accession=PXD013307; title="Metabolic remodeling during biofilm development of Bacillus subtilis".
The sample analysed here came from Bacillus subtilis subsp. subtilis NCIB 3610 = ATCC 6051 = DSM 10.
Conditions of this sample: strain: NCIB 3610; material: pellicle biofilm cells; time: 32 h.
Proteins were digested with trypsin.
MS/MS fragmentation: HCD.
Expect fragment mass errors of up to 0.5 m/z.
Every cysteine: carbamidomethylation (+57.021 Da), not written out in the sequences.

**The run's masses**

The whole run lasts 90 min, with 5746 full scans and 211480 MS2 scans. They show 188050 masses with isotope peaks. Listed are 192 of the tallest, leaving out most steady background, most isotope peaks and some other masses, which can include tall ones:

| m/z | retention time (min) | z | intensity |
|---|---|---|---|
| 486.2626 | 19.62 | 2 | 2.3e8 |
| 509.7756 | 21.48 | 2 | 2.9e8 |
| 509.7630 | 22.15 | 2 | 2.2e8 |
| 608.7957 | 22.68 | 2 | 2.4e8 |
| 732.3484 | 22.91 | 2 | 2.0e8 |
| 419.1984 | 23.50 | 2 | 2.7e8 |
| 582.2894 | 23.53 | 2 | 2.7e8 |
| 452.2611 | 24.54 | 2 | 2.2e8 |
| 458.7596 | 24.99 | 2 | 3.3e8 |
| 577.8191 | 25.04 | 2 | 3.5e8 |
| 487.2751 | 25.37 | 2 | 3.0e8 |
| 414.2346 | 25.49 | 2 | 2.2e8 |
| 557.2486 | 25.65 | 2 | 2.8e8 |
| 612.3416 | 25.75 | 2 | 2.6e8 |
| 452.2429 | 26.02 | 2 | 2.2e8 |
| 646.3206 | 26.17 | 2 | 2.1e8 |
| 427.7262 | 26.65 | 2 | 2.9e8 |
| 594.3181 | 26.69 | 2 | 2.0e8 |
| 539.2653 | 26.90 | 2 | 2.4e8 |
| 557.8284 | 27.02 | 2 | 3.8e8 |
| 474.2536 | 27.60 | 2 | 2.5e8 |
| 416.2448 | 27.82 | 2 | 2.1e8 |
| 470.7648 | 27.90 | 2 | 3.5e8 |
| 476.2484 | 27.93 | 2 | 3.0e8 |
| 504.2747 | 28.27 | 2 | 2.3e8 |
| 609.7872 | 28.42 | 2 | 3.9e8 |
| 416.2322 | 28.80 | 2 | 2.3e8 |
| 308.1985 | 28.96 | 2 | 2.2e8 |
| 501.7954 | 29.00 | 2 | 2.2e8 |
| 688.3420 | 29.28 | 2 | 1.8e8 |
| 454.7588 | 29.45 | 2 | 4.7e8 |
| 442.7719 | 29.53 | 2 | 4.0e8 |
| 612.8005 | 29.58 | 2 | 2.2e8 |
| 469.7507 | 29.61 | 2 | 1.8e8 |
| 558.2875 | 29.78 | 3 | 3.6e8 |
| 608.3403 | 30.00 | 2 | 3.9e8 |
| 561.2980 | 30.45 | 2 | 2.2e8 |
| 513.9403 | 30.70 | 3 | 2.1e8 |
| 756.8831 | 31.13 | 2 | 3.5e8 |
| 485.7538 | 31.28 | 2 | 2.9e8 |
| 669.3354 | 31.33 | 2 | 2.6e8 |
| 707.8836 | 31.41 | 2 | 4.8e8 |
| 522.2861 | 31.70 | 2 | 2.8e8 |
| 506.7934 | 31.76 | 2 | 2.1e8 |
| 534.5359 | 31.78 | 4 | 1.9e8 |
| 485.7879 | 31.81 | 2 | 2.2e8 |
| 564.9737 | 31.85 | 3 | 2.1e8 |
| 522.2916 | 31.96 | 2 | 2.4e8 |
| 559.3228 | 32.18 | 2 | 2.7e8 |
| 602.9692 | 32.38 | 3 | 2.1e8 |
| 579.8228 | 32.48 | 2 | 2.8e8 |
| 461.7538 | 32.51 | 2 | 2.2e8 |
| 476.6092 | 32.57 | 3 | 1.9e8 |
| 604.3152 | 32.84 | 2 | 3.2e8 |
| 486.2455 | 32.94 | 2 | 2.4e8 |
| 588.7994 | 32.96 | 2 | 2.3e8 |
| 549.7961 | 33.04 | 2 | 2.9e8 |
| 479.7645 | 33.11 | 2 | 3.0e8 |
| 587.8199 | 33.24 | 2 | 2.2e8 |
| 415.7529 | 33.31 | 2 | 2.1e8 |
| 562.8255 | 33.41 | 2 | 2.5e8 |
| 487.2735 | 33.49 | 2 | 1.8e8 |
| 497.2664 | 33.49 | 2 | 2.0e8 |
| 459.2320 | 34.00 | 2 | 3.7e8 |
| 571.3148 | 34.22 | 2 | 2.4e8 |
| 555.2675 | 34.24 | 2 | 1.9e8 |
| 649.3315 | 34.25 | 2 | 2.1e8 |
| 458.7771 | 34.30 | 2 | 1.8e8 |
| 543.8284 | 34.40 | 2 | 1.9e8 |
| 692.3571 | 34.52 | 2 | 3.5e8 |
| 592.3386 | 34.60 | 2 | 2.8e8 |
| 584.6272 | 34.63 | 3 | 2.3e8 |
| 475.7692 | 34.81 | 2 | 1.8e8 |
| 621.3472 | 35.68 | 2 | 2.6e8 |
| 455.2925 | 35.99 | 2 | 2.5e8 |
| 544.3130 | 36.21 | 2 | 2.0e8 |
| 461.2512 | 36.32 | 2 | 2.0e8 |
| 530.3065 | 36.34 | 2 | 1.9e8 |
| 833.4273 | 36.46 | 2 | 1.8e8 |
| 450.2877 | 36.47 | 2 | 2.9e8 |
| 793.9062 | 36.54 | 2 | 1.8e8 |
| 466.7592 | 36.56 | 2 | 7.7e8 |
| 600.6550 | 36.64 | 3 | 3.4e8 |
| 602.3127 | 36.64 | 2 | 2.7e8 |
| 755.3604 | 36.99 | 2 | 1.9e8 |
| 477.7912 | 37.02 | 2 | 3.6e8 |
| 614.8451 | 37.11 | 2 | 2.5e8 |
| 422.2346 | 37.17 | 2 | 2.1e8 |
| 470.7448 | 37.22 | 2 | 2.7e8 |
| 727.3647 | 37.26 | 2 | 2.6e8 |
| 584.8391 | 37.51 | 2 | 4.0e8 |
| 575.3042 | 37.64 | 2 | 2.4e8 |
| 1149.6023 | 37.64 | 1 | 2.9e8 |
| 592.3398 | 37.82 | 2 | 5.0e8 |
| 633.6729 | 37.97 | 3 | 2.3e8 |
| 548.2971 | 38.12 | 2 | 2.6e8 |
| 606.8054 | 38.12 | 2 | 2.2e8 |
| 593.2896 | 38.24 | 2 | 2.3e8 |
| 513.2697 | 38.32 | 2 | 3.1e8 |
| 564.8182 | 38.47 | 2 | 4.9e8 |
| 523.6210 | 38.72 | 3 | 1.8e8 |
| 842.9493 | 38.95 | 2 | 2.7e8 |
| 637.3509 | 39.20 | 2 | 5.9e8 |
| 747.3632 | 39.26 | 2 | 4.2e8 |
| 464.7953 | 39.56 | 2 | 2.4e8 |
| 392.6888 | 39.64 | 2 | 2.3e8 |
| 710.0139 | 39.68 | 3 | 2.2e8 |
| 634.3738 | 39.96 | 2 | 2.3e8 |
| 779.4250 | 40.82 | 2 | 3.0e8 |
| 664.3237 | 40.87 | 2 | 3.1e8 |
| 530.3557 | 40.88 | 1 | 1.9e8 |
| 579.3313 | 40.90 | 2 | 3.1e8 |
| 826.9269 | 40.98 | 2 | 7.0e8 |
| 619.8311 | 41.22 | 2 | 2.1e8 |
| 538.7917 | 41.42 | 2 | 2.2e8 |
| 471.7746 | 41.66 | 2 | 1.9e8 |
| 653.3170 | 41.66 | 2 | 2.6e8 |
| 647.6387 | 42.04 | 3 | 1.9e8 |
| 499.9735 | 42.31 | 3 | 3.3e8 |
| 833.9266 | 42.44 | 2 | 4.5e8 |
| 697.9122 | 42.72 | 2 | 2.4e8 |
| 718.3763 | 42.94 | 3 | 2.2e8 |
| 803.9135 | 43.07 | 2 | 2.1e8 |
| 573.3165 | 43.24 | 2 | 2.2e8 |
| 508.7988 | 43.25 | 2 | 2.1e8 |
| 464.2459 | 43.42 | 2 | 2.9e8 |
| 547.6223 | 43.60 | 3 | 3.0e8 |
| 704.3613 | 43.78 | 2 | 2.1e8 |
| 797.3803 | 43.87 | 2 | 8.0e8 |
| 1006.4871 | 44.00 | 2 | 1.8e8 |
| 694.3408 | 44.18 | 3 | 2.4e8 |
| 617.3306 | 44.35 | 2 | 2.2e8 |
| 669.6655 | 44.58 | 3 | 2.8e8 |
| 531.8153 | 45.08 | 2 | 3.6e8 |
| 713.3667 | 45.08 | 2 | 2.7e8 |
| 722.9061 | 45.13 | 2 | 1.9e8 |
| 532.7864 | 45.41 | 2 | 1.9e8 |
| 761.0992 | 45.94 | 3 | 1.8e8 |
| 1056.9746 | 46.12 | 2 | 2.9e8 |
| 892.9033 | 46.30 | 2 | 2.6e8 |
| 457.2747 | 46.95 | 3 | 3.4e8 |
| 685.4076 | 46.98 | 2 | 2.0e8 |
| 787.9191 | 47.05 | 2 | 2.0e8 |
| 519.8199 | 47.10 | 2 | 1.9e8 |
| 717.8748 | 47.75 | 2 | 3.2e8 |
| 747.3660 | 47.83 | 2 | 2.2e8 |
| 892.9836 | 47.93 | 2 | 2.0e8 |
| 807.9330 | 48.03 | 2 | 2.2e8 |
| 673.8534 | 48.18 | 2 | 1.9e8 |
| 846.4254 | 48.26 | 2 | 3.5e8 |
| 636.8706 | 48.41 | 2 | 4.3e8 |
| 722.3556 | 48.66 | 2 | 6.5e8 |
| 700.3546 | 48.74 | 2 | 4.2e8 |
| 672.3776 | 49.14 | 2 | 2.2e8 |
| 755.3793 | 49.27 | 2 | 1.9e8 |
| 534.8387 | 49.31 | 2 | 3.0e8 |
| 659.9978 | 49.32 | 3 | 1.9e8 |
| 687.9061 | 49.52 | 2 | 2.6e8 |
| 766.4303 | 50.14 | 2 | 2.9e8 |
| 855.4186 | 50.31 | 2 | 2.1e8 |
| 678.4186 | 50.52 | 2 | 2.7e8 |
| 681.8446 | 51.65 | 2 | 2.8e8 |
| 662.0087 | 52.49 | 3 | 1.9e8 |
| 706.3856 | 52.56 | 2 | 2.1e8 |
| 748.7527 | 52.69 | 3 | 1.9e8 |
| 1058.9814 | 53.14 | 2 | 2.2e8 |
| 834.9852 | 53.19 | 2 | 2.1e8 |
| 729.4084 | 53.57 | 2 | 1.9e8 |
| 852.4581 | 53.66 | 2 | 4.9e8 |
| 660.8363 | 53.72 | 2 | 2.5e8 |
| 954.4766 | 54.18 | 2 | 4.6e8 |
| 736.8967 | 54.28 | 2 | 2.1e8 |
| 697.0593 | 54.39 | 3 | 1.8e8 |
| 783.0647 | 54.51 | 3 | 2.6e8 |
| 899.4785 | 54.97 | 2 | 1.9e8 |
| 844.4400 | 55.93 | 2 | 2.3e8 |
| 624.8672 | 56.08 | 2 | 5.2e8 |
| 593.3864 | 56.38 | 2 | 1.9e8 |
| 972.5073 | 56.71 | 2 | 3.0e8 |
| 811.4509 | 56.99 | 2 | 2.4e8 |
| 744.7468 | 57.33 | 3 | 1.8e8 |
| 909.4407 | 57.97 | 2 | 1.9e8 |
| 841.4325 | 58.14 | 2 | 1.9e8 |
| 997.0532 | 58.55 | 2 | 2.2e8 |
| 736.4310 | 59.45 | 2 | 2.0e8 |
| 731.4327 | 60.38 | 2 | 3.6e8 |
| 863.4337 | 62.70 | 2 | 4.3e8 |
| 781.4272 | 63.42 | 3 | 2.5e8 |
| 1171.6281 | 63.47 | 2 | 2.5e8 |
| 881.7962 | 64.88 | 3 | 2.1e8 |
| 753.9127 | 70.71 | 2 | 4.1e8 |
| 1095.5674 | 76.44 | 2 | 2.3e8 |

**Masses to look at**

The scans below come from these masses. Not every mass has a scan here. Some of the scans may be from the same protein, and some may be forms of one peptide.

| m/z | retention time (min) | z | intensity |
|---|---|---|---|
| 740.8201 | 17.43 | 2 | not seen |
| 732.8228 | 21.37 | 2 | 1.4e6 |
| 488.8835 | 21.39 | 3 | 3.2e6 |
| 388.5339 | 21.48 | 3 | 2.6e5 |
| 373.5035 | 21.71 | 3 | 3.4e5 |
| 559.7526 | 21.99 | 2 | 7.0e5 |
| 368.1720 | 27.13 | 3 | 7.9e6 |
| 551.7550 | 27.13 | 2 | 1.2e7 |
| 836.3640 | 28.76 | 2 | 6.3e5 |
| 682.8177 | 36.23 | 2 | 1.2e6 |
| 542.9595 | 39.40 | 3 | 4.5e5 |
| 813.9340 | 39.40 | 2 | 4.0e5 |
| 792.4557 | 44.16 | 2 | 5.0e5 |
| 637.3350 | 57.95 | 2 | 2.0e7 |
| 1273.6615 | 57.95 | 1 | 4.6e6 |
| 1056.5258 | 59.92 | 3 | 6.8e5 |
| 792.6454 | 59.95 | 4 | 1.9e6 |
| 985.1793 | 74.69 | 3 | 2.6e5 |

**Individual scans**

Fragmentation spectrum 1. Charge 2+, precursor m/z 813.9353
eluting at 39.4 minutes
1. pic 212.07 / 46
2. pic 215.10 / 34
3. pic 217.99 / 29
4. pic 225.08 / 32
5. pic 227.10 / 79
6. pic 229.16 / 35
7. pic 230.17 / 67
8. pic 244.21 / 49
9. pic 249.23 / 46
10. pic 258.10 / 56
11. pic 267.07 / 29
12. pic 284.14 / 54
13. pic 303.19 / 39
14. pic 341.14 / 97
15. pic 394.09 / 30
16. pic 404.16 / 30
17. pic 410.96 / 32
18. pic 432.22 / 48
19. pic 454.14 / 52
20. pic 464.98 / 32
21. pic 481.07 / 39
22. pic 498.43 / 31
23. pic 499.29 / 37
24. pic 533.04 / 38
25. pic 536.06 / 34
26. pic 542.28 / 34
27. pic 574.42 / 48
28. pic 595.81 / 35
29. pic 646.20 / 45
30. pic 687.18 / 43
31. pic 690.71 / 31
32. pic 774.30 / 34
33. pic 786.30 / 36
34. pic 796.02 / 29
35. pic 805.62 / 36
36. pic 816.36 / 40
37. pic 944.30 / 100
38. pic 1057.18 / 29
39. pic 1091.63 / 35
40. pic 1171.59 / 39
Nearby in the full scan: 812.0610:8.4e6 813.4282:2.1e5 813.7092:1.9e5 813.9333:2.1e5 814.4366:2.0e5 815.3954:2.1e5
Best hit: TKPENIQEIAAWAR
Match confidence: high
Source protein: Homocysteine S-methyltransferase YbgG (ybgG, O31463)
Peak assignments: 212.07 b2-H2O, 230.17 b2, 432.22 y3, 574.42 y5, 687.18 y6, 816.36 y7, 944.30 y8, 1057.18 y9, 1171.59 y10

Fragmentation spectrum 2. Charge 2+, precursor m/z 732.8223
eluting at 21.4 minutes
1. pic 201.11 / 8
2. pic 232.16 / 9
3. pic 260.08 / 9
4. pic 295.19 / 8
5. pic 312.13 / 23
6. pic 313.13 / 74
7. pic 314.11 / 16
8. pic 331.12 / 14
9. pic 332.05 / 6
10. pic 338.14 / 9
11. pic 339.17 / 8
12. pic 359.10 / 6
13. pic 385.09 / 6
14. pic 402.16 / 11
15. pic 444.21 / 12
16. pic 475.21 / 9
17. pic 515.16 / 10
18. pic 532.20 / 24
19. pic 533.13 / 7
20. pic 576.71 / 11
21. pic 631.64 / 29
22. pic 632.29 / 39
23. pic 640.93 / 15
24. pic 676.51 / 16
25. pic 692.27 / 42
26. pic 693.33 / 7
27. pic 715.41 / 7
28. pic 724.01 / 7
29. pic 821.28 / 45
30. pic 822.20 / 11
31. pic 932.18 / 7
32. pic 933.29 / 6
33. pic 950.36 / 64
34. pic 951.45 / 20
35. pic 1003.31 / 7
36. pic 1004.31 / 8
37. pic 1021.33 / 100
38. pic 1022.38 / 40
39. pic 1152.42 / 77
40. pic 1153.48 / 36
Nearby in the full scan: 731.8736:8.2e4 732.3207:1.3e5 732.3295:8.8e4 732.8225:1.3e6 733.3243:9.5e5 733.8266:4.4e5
Best hit: LAQMAEECGYHR
Match confidence: high
Source protein: N-acetyl-S-alkylcysteine monooxygenase (cmoO, O34846)
Peak assignments: 312.13 y2, 313.13 b3, 402.16 y6-H2O^2+, 444.21 b4, 475.21 y3, 515.16 b5 or y4-NH3, 532.20 y4, 533.13 y4 13C, 576.71 y9^2+, 640.93 y10^2+, 676.51 y11^2+, 692.27 y5, 693.33 y5 13C, 724.01 prec-H2O^2+, 821.28 y6, 822.20 y6 13C, 932.18 y7-H2O, 950.36 y7, 951.45 y7 13C, 1003.31 y8-H2O, 1004.31 y8-NH3, 1021.33 y8, 1022.38 y8 13C, 1152.42 y9

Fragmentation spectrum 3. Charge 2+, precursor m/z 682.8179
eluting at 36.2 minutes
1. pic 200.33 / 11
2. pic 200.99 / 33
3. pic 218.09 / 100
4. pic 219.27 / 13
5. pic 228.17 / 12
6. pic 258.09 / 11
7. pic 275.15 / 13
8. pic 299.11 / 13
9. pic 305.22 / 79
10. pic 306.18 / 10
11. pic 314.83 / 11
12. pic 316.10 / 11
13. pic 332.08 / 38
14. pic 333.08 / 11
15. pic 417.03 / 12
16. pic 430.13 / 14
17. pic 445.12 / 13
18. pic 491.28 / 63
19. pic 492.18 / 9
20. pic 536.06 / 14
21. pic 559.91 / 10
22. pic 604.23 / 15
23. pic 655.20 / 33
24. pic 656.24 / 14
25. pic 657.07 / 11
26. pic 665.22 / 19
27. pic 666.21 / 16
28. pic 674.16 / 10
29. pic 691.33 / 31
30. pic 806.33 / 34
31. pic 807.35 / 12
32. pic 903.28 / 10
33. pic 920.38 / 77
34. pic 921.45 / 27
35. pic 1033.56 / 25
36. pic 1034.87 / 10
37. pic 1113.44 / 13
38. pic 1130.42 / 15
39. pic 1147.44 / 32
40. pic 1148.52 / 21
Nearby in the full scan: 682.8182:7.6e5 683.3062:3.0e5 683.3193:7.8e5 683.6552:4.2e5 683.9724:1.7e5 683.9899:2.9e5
Best hit: GCNLNDSLWSAK
Match confidence: high
Source protein: Homocysteine S-methyltransferase YbgG (ybgG, O31463)
Peak assignments: 218.09 y2, 305.22 y3, 332.08 b3, 445.12 b4, 491.28 y4, 492.18 y4 13C, 604.23 y5, 674.16 b6, 691.33 y6, 806.33 y7, 807.35 y7 13C, 903.28 y8-NH3, 920.38 y8, 921.45 y8 13C, 1033.56 y9, 1130.42 b10-NH3, 1147.44 y10 or b10

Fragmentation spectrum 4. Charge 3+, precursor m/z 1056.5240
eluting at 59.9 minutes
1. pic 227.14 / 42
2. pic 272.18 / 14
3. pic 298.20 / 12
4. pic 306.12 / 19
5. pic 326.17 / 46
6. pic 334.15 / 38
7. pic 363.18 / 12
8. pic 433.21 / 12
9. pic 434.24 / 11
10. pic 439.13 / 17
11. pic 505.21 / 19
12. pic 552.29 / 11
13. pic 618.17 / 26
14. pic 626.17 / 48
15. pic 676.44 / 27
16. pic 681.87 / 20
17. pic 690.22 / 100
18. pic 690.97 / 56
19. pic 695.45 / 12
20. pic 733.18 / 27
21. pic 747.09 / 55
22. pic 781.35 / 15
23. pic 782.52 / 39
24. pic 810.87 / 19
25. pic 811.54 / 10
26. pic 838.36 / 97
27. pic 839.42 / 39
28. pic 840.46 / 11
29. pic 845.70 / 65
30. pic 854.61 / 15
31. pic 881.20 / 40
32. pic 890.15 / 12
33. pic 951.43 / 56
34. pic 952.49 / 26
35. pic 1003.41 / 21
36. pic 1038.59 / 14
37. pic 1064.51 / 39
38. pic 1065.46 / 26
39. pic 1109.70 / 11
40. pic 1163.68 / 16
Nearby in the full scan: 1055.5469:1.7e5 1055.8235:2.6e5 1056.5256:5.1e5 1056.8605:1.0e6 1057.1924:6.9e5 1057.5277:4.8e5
Best hit: FWVAEHHNNDEIAGSAPEVLLGYLAASTR
Match confidence: high
Source protein: N-acetyl-S-alkylcysteine monooxygenase (cmoO, O34846)
Peak assignments: 306.12 a2, 334.15 b2, 363.18 y3, 433.21 b3, 505.21 y5, 618.17 y6, 626.17 b17^3+ or b10^2+, 690.22 b11^2+, 695.45 y13^2+, 747.09 b12^2+, 781.35 y7, 782.52 b13^2+, 810.87 b14^2+, 838.36 y8, 839.42 y8 13C, 854.61 b15^2+, 890.15 b16^2+, 951.43 y9, 952.49 y9 13C, 1003.41 b8-H2O or b18^2+, 1064.51 y10, 1065.46 y10 13C, 1163.68 y11

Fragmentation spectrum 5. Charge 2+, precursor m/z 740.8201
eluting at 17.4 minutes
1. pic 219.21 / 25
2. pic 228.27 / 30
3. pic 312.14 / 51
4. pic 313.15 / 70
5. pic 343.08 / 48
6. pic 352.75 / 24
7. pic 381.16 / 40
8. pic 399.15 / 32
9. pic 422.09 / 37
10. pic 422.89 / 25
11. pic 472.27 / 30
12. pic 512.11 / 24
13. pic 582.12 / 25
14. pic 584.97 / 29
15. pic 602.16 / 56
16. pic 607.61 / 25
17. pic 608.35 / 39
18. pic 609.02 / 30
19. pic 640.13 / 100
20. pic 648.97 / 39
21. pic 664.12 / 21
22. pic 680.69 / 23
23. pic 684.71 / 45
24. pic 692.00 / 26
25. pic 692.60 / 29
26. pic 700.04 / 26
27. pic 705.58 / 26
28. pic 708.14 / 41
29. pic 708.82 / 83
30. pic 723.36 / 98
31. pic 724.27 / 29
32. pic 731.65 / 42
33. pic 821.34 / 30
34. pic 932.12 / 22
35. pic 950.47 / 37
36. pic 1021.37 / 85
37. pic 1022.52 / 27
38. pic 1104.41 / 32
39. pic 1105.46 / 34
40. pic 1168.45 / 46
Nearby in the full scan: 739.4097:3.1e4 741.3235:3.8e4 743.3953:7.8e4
Against scan 2, this peptide measures about 16.00 Da heavier. Shared peaks include scan 2's b3, y2, y6, y7 and y8. Shifted by that mass, divided by the ion's charge: scan 2's y9 to 1168.45, y9^2+ to 584.97, y10^2+ to 648.97.
Best hit: LAQM(ox)AEECGYHR
Match confidence: high
Source protein: N-acetyl-S-alkylcysteine monooxygenase (cmoO, O34846)
Peak assignments: 312.14 y2, 313.15 b3, 584.97 y9^2+, 648.97 y10^2+, 731.65 prec-H2O^2+, 821.34 y6, 950.47 y7, 1021.37 y8, 1022.52 y8 13C, 1168.45 y9

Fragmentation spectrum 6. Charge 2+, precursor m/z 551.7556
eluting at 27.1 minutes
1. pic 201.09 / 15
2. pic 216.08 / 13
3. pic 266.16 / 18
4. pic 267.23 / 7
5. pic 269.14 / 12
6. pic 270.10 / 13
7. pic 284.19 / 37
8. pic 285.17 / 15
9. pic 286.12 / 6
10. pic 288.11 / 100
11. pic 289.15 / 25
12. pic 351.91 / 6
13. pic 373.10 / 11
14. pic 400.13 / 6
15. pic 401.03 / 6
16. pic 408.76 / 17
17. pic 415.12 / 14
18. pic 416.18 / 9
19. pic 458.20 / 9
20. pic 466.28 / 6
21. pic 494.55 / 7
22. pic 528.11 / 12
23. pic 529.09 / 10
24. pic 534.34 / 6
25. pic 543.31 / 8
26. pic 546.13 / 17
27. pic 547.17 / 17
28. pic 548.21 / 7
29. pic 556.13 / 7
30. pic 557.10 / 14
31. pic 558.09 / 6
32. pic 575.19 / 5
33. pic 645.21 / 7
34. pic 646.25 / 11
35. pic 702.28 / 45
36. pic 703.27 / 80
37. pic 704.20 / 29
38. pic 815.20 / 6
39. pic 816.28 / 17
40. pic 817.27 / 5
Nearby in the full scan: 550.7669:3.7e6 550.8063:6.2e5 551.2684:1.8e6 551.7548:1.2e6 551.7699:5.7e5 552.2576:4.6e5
Best hit: DGDIGVMMHK
Match confidence: high
Source protein: S-alkylcysteine N-acetyltransferase (snaA, O34350)
Peak assignments: 266.16 y2-H2O, 270.10 b3-H2O, 284.19 y2, 288.11 b3, 351.91 y6^2+, 373.10 a4, 401.03 b4, 415.12 y3, 458.20 b5, 528.11 y4-H2O, 546.13 y4, 557.10 b6, 558.09 b6 13C, 645.21 y5, 702.28 y6, 815.20 y7

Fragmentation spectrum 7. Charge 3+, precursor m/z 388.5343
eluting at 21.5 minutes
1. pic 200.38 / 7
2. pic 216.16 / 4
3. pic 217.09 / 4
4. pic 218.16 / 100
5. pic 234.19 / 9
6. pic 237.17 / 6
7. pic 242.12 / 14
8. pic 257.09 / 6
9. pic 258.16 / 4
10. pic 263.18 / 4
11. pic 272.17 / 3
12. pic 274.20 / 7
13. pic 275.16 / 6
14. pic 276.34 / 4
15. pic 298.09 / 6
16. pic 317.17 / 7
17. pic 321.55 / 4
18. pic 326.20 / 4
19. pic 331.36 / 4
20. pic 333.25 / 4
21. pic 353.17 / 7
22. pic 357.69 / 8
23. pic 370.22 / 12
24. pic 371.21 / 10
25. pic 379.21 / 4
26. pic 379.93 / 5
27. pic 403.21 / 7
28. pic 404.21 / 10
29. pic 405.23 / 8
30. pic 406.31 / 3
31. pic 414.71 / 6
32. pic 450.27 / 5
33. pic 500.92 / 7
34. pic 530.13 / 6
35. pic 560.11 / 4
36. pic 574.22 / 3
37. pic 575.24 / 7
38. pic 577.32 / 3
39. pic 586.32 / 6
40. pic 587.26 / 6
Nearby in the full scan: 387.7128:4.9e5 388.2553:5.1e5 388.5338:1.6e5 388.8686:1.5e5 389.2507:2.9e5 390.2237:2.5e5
Best hit: unknown

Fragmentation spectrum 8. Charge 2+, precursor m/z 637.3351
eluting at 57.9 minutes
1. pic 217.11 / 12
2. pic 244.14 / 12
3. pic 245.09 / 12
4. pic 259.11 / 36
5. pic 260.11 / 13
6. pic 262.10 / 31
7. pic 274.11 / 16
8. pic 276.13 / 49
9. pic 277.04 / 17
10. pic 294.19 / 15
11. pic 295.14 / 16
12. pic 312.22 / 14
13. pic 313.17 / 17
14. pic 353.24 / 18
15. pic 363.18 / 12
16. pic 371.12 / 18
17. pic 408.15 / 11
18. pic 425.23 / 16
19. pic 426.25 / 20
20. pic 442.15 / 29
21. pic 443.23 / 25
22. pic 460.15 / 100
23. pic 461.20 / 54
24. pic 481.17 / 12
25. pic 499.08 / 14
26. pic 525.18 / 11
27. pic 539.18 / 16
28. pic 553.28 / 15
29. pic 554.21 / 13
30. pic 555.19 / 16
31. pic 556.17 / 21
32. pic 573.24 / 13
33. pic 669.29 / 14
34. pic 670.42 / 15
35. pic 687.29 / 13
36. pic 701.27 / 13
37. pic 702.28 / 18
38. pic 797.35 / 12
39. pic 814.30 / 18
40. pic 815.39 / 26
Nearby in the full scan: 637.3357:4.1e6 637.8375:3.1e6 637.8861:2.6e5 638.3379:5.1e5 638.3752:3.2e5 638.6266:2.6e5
Best hit: FNPTLLGAPSWA
Match confidence: high
Source protein: S-alkylcysteine N-acetyltransferase (snaA, O34350)
Peak assignments: 244.14 b2-H2O, 245.09 b2-NH3, 262.10 b2, 276.13 y2, 363.18 y3, 442.15 b4-H2O or y4-H2O, 460.15 y4 or b4, 555.19 b5-H2O, 556.17 b5-NH3, 573.24 b5, 669.29 b6-NH3, 701.27 y7, 797.35 b8-NH3, 814.30 y8 or b8

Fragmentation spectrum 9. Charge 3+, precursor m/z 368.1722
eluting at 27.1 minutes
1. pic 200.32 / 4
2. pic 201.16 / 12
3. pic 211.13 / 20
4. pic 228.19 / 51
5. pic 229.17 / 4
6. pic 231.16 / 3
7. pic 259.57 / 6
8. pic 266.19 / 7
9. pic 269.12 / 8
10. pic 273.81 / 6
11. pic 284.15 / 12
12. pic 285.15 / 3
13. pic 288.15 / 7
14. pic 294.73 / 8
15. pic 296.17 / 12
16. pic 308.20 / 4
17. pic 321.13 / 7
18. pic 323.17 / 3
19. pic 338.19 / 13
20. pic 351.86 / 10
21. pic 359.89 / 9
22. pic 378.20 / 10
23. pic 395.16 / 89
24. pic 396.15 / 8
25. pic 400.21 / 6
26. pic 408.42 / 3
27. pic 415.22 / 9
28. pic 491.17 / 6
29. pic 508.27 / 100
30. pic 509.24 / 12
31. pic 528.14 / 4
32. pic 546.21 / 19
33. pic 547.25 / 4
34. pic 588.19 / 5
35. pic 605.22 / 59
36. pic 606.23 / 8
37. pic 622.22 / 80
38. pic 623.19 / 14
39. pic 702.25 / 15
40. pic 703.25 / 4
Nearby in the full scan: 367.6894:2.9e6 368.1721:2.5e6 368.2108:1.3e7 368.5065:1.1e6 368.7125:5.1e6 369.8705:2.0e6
The same neutral mass as scan 6, at another charge and at about the same time. Recurring here: that scan's b3, y2, y3, y4, y6 and y6^2+.
Best hit: DGDIGVMMHK
Match confidence: fairly high
Source protein: S-alkylcysteine N-acetyltransferase (snaA, O34350)
Peak assignments: 201.16 b4^2+, 266.19 y2-H2O, 273.81 y4^2+, 284.15 y2, 288.15 b3, 323.17 y5^2+, 351.86 y6^2+, 408.42 y7^2+, 415.22 y3, 546.21 y4, 547.25 y4 13C, 702.25 y6, 703.25 y6 13C

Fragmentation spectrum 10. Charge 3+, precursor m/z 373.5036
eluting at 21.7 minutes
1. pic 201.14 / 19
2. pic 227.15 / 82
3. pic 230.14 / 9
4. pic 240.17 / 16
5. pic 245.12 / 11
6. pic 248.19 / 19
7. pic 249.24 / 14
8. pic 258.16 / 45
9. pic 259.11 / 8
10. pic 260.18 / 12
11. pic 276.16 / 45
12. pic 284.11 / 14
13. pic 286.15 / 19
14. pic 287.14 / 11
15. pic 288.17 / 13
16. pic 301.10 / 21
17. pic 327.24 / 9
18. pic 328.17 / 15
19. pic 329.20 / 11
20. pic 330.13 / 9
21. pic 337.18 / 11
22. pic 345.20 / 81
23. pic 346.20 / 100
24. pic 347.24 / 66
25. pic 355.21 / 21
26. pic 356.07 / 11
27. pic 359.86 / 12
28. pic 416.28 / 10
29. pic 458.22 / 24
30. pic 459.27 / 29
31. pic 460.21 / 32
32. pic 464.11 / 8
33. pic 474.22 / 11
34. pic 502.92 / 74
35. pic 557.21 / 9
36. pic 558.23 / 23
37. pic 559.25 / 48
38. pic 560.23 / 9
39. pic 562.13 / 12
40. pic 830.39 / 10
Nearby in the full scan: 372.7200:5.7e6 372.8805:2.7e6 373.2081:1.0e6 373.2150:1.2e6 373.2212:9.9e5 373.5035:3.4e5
Against scan 6, this peptide measures about 15.99 Da heavier. Recurring here: that scan's b3, b5, b6 and y2. Shifted by that mass, divided by the ion's charge: scan 6's y4 to 562.13, y6^2+ to 359.86.
Best hit: DGDIGVMM(ox)HK
Match confidence: low
Not ruled out: DGDIGVM(ox)MHK [low]
Source protein: S-alkylcysteine N-acetyltransferase (snaA, O34350)
Peak assignments (top candidate): 260.18 a3, 284.11 y2, 288.17 b3, 359.86 y6^2+, 416.28 y7^2+, 458.22 b5, 474.22 y8^2+, 557.21 b6, 562.13 y4

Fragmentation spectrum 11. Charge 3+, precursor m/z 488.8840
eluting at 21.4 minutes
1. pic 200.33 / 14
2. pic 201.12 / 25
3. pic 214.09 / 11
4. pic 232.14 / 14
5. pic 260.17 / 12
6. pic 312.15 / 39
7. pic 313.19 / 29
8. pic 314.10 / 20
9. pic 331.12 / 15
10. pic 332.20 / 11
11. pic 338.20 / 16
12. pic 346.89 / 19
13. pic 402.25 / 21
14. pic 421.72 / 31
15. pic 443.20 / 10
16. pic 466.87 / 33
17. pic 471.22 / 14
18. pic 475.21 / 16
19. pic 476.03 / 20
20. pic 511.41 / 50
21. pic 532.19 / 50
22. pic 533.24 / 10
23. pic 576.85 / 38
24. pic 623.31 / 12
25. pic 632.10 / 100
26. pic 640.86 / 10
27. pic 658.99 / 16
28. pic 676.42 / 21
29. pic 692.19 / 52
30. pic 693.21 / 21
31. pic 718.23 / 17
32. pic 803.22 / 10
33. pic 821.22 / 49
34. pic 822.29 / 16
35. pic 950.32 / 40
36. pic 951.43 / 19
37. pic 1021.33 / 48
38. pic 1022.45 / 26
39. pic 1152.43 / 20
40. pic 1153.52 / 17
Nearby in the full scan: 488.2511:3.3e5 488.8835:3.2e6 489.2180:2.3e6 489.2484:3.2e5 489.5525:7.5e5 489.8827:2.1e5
Same neutral mass as scan 2, in a different charge state and at about the same time. Shared peaks include that scan's y5, y6, y7, y8, y9, y9^2+, y10^2+ and y11^2+.
Best hit: LAQMAEECGYHR
Match confidence: high
Source protein: N-acetyl-S-alkylcysteine monooxygenase (cmoO, O34846)
Peak assignments: 312.15 y2, 346.89 y5^2+, 402.25 y6-H2O^2+, 466.87 b8^2+ or y7-H2O^2+, 475.21 y3, 476.03 y7^2+, 511.41 y8^2+, 532.19 y4, 533.24 y4 13C, 576.85 y9^2+, 640.86 y10^2+, 676.42 y11^2+, 692.19 y5, 693.21 y5 13C, 821.22 y6, 822.29 y6 13C, 950.32 y7, 951.43 y7 13C, 1021.33 y8, 1022.45 y8 13C, 1152.43 y9, 1153.52 y9 13C

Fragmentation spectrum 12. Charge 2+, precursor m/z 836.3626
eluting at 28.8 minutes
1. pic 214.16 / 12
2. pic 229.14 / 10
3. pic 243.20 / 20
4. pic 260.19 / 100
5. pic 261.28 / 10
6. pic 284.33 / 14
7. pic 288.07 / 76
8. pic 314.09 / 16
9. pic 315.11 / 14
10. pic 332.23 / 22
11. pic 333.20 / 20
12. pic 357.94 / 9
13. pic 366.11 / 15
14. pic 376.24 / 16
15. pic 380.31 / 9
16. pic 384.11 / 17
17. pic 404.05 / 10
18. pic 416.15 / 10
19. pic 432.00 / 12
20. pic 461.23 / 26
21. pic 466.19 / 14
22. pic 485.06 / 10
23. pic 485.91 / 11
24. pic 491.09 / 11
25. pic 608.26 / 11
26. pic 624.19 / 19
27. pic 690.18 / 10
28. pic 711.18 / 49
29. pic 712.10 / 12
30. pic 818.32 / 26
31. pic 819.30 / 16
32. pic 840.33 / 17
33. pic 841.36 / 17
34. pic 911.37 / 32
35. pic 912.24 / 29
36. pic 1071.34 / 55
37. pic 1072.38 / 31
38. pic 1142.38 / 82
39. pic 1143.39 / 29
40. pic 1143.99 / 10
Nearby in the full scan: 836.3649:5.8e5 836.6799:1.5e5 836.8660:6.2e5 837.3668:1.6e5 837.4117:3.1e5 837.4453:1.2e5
Best hit: TWNGAACAESYGASAR
Match confidence: high
Source protein: Homocysteine S-methyltransferase YbgG (ybgG, O31463)
Peak assignments: 229.14 y2-NH3, 260.19 a2, 288.07 b2, 384.11 b3-H2O, 404.05 y4, 461.23 y5, 624.19 y6, 711.18 y7, 712.10 y7 13C, 840.33 y8, 911.37 y9, 1071.34 y10, 1072.38 y10 13C, 1142.38 y11, 1143.39 y11 13C

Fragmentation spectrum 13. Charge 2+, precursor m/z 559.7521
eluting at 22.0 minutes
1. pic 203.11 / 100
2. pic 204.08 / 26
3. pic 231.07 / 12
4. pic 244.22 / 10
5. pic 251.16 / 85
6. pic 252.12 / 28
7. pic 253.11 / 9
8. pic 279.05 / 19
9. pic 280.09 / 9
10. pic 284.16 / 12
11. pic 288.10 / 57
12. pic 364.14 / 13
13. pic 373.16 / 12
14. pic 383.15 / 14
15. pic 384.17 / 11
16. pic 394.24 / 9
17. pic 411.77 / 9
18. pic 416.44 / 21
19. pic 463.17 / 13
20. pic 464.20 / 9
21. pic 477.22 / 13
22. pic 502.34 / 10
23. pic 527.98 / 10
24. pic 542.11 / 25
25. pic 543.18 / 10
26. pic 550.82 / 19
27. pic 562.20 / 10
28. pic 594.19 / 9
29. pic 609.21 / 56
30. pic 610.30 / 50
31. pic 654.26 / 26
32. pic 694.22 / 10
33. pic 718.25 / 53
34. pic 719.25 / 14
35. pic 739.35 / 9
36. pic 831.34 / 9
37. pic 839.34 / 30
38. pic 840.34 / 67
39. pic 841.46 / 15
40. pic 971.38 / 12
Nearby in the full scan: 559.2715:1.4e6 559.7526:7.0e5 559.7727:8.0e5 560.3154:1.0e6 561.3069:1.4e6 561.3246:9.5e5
Compared with scan 6, the neutral mass is about 15.99 Da heavier. Shared peaks include scan 6's b3 and y2. Shifted by that mass: that scan's y4 to 562.20, y6 to 718.25, y7 to 831.34.
Best hit: DGDIGVM(ox)MHK
Match confidence: low
Not ruled out: DGDIGVMM(ox)HK [low]
Source protein: S-alkylcysteine N-acetyltransferase (snaA, O34350)
Peak assignments (top candidate): 284.16 y2, 288.10 b3, 373.16 a4, 383.15 b4-H2O, 416.44 y7^2+, 502.34 y9^2+, 550.82 prec-H2O^2+, 562.20 y4, 718.25 y6, 719.25 y6 13C, 831.34 y7

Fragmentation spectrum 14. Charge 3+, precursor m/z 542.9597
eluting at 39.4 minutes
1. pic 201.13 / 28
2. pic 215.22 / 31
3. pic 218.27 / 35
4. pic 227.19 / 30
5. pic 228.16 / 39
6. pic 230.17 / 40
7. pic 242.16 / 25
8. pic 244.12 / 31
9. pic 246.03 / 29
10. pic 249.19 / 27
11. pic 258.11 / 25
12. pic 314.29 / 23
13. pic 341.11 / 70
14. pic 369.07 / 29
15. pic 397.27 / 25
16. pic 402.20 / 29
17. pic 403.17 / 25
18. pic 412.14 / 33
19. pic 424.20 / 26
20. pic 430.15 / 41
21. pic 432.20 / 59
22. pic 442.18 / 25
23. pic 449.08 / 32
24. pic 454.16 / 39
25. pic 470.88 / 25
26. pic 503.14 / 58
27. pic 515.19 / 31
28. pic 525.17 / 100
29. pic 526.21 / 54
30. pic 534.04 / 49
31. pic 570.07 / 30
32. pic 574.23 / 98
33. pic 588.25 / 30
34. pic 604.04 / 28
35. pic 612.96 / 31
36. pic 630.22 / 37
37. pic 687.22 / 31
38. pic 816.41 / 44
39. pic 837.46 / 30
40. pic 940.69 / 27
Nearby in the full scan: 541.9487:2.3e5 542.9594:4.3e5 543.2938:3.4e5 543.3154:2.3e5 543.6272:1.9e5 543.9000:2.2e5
The same neutral mass as scan 1, at another charge and at about the same time. Recurring here: scan 1's b2, y3, y5, y6 and y7.
Best hit: TKPENIQEIAAWAR
Match confidence: high
Source protein: Homocysteine S-methyltransferase YbgG (ybgG, O31463)
Peak assignments: 228.16 y2-H2O, 230.17 b2, 246.03 y2, 397.27 b7-H2O^2+, 432.20 y3, 470.88 b8^2+, 503.14 y4, 570.07 b5, 574.23 y5, 687.22 y6, 816.41 y7

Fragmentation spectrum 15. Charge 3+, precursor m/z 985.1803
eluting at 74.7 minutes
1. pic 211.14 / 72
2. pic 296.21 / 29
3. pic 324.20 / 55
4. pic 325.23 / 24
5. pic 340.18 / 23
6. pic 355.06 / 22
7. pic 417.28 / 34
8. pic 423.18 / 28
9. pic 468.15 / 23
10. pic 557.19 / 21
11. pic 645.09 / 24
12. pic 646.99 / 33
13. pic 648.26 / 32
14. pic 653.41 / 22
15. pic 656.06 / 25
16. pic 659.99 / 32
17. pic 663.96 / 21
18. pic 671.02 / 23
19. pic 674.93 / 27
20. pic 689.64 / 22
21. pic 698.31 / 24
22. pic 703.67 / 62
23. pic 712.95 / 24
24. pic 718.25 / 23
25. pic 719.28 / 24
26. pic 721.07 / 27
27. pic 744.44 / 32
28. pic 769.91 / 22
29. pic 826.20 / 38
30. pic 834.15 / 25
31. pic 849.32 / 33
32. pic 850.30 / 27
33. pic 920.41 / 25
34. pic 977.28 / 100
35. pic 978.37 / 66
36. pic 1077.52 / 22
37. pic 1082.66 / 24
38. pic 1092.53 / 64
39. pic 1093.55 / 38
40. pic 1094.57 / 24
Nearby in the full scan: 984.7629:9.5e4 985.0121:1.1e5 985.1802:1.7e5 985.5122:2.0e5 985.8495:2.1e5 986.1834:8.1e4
Best hit: MNPIQHILDTYPLIVLDGAMATELER
Match confidence: fairly high
Source protein: Homocysteine S-methyltransferase YbgG (ybgG, O31463)
Peak assignments: 324.20 y5^2+, 417.28 y3, 646.99 y5, 663.96 b11^2+, 718.25 y6, 721.07 b6, 834.15 b7, 849.32 y7, 920.41 y8, 977.28 y9, 978.37 y9 13C, 1092.53 y10, 1093.55 y10 13C

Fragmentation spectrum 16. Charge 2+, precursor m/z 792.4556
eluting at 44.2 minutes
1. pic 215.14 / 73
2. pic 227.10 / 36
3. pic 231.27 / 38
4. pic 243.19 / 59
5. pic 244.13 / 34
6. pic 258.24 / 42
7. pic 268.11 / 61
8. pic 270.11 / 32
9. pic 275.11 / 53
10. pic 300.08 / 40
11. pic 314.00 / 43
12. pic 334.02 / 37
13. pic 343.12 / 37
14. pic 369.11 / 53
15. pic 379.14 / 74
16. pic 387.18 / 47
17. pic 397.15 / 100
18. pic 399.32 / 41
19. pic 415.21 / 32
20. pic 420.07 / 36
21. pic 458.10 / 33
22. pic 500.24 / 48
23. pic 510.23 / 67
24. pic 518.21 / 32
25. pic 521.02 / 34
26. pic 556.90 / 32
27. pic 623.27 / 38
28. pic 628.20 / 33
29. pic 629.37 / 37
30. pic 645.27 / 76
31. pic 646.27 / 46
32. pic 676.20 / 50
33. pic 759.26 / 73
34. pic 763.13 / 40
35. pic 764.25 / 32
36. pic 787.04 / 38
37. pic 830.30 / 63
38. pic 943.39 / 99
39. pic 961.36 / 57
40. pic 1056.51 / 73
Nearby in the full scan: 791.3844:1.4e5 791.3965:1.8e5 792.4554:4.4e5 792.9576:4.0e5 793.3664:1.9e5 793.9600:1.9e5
Best hit: ELATIIIANPNTVSK
Match confidence: high
Source protein: HTH-type transcriptional repressor YtrA (ytrA, O34712)
Peak assignments: 215.14 a2, 314.00 b3, 415.21 b4, 623.27 b6-H2O, 645.27 y6, 759.26 y7, 830.30 y8, 943.39 y9, 1056.51 y10

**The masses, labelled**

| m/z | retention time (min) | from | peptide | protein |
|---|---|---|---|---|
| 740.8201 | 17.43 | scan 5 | LAQM(ox)AEECGYHR | cmoO |
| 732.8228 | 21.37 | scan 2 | LAQMAEECGYHR | cmoO |
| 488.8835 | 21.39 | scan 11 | LAQMAEECGYHR | cmoO |
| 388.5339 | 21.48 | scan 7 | unlabelled | - |
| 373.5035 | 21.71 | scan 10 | DGDIGVMM(ox)HK (site uncertain) | snaA |
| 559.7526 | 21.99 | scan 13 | DGDIGVM(ox)MHK (site uncertain) | snaA |
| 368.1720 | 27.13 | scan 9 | DGDIGVMMHK | snaA |
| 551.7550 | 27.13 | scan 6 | DGDIGVMMHK | snaA |
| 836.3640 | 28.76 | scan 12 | TWNGAACAESYGASAR | ybgG |
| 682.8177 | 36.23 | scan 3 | GCNLNDSLWSAK | ybgG |
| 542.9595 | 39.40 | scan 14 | TKPENIQEIAAWAR | ybgG |
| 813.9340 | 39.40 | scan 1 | TKPENIQEIAAWAR | ybgG |
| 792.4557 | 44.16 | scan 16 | ELATIIIANPNTVSK | ytrA |
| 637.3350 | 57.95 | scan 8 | FNPTLLGAPSWA | snaA |
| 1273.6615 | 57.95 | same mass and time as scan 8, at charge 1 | FNPTLLGAPSWA | snaA |
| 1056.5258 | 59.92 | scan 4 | FWVAEHHNNDEIAGSAPEVLLGYLAASTR | cmoO |
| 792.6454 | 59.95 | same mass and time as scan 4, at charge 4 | FWVAEHHNNDEIAGSAPEVLLGYLAASTR | cmoO |
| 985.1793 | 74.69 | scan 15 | MNPIQHILDTYPLIVLDGAMATELER | ybgG |

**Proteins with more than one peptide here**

- Scans 1, 3, 12, 14 and 15: 4 peptides of Homocysteine S-methyltransferase YbgG (ybgG, O31463). These scans cover residues 1-26, 28-39, 266-281 and 297-310 of its 315 residues.
- Scans 2, 4, 5 and 11: 2 peptides of N-acetyl-S-alkylcysteine monooxygenase (cmoO, O34846). These scans cover residues 28-68 of its 334 residues.
- Scans 6, 8, 9, 10 and 13: 2 peptides of S-alkylcysteine N-acetyltransferase (snaA, O34350). These scans cover residues 151-160 and 167-178 of its 178 residues.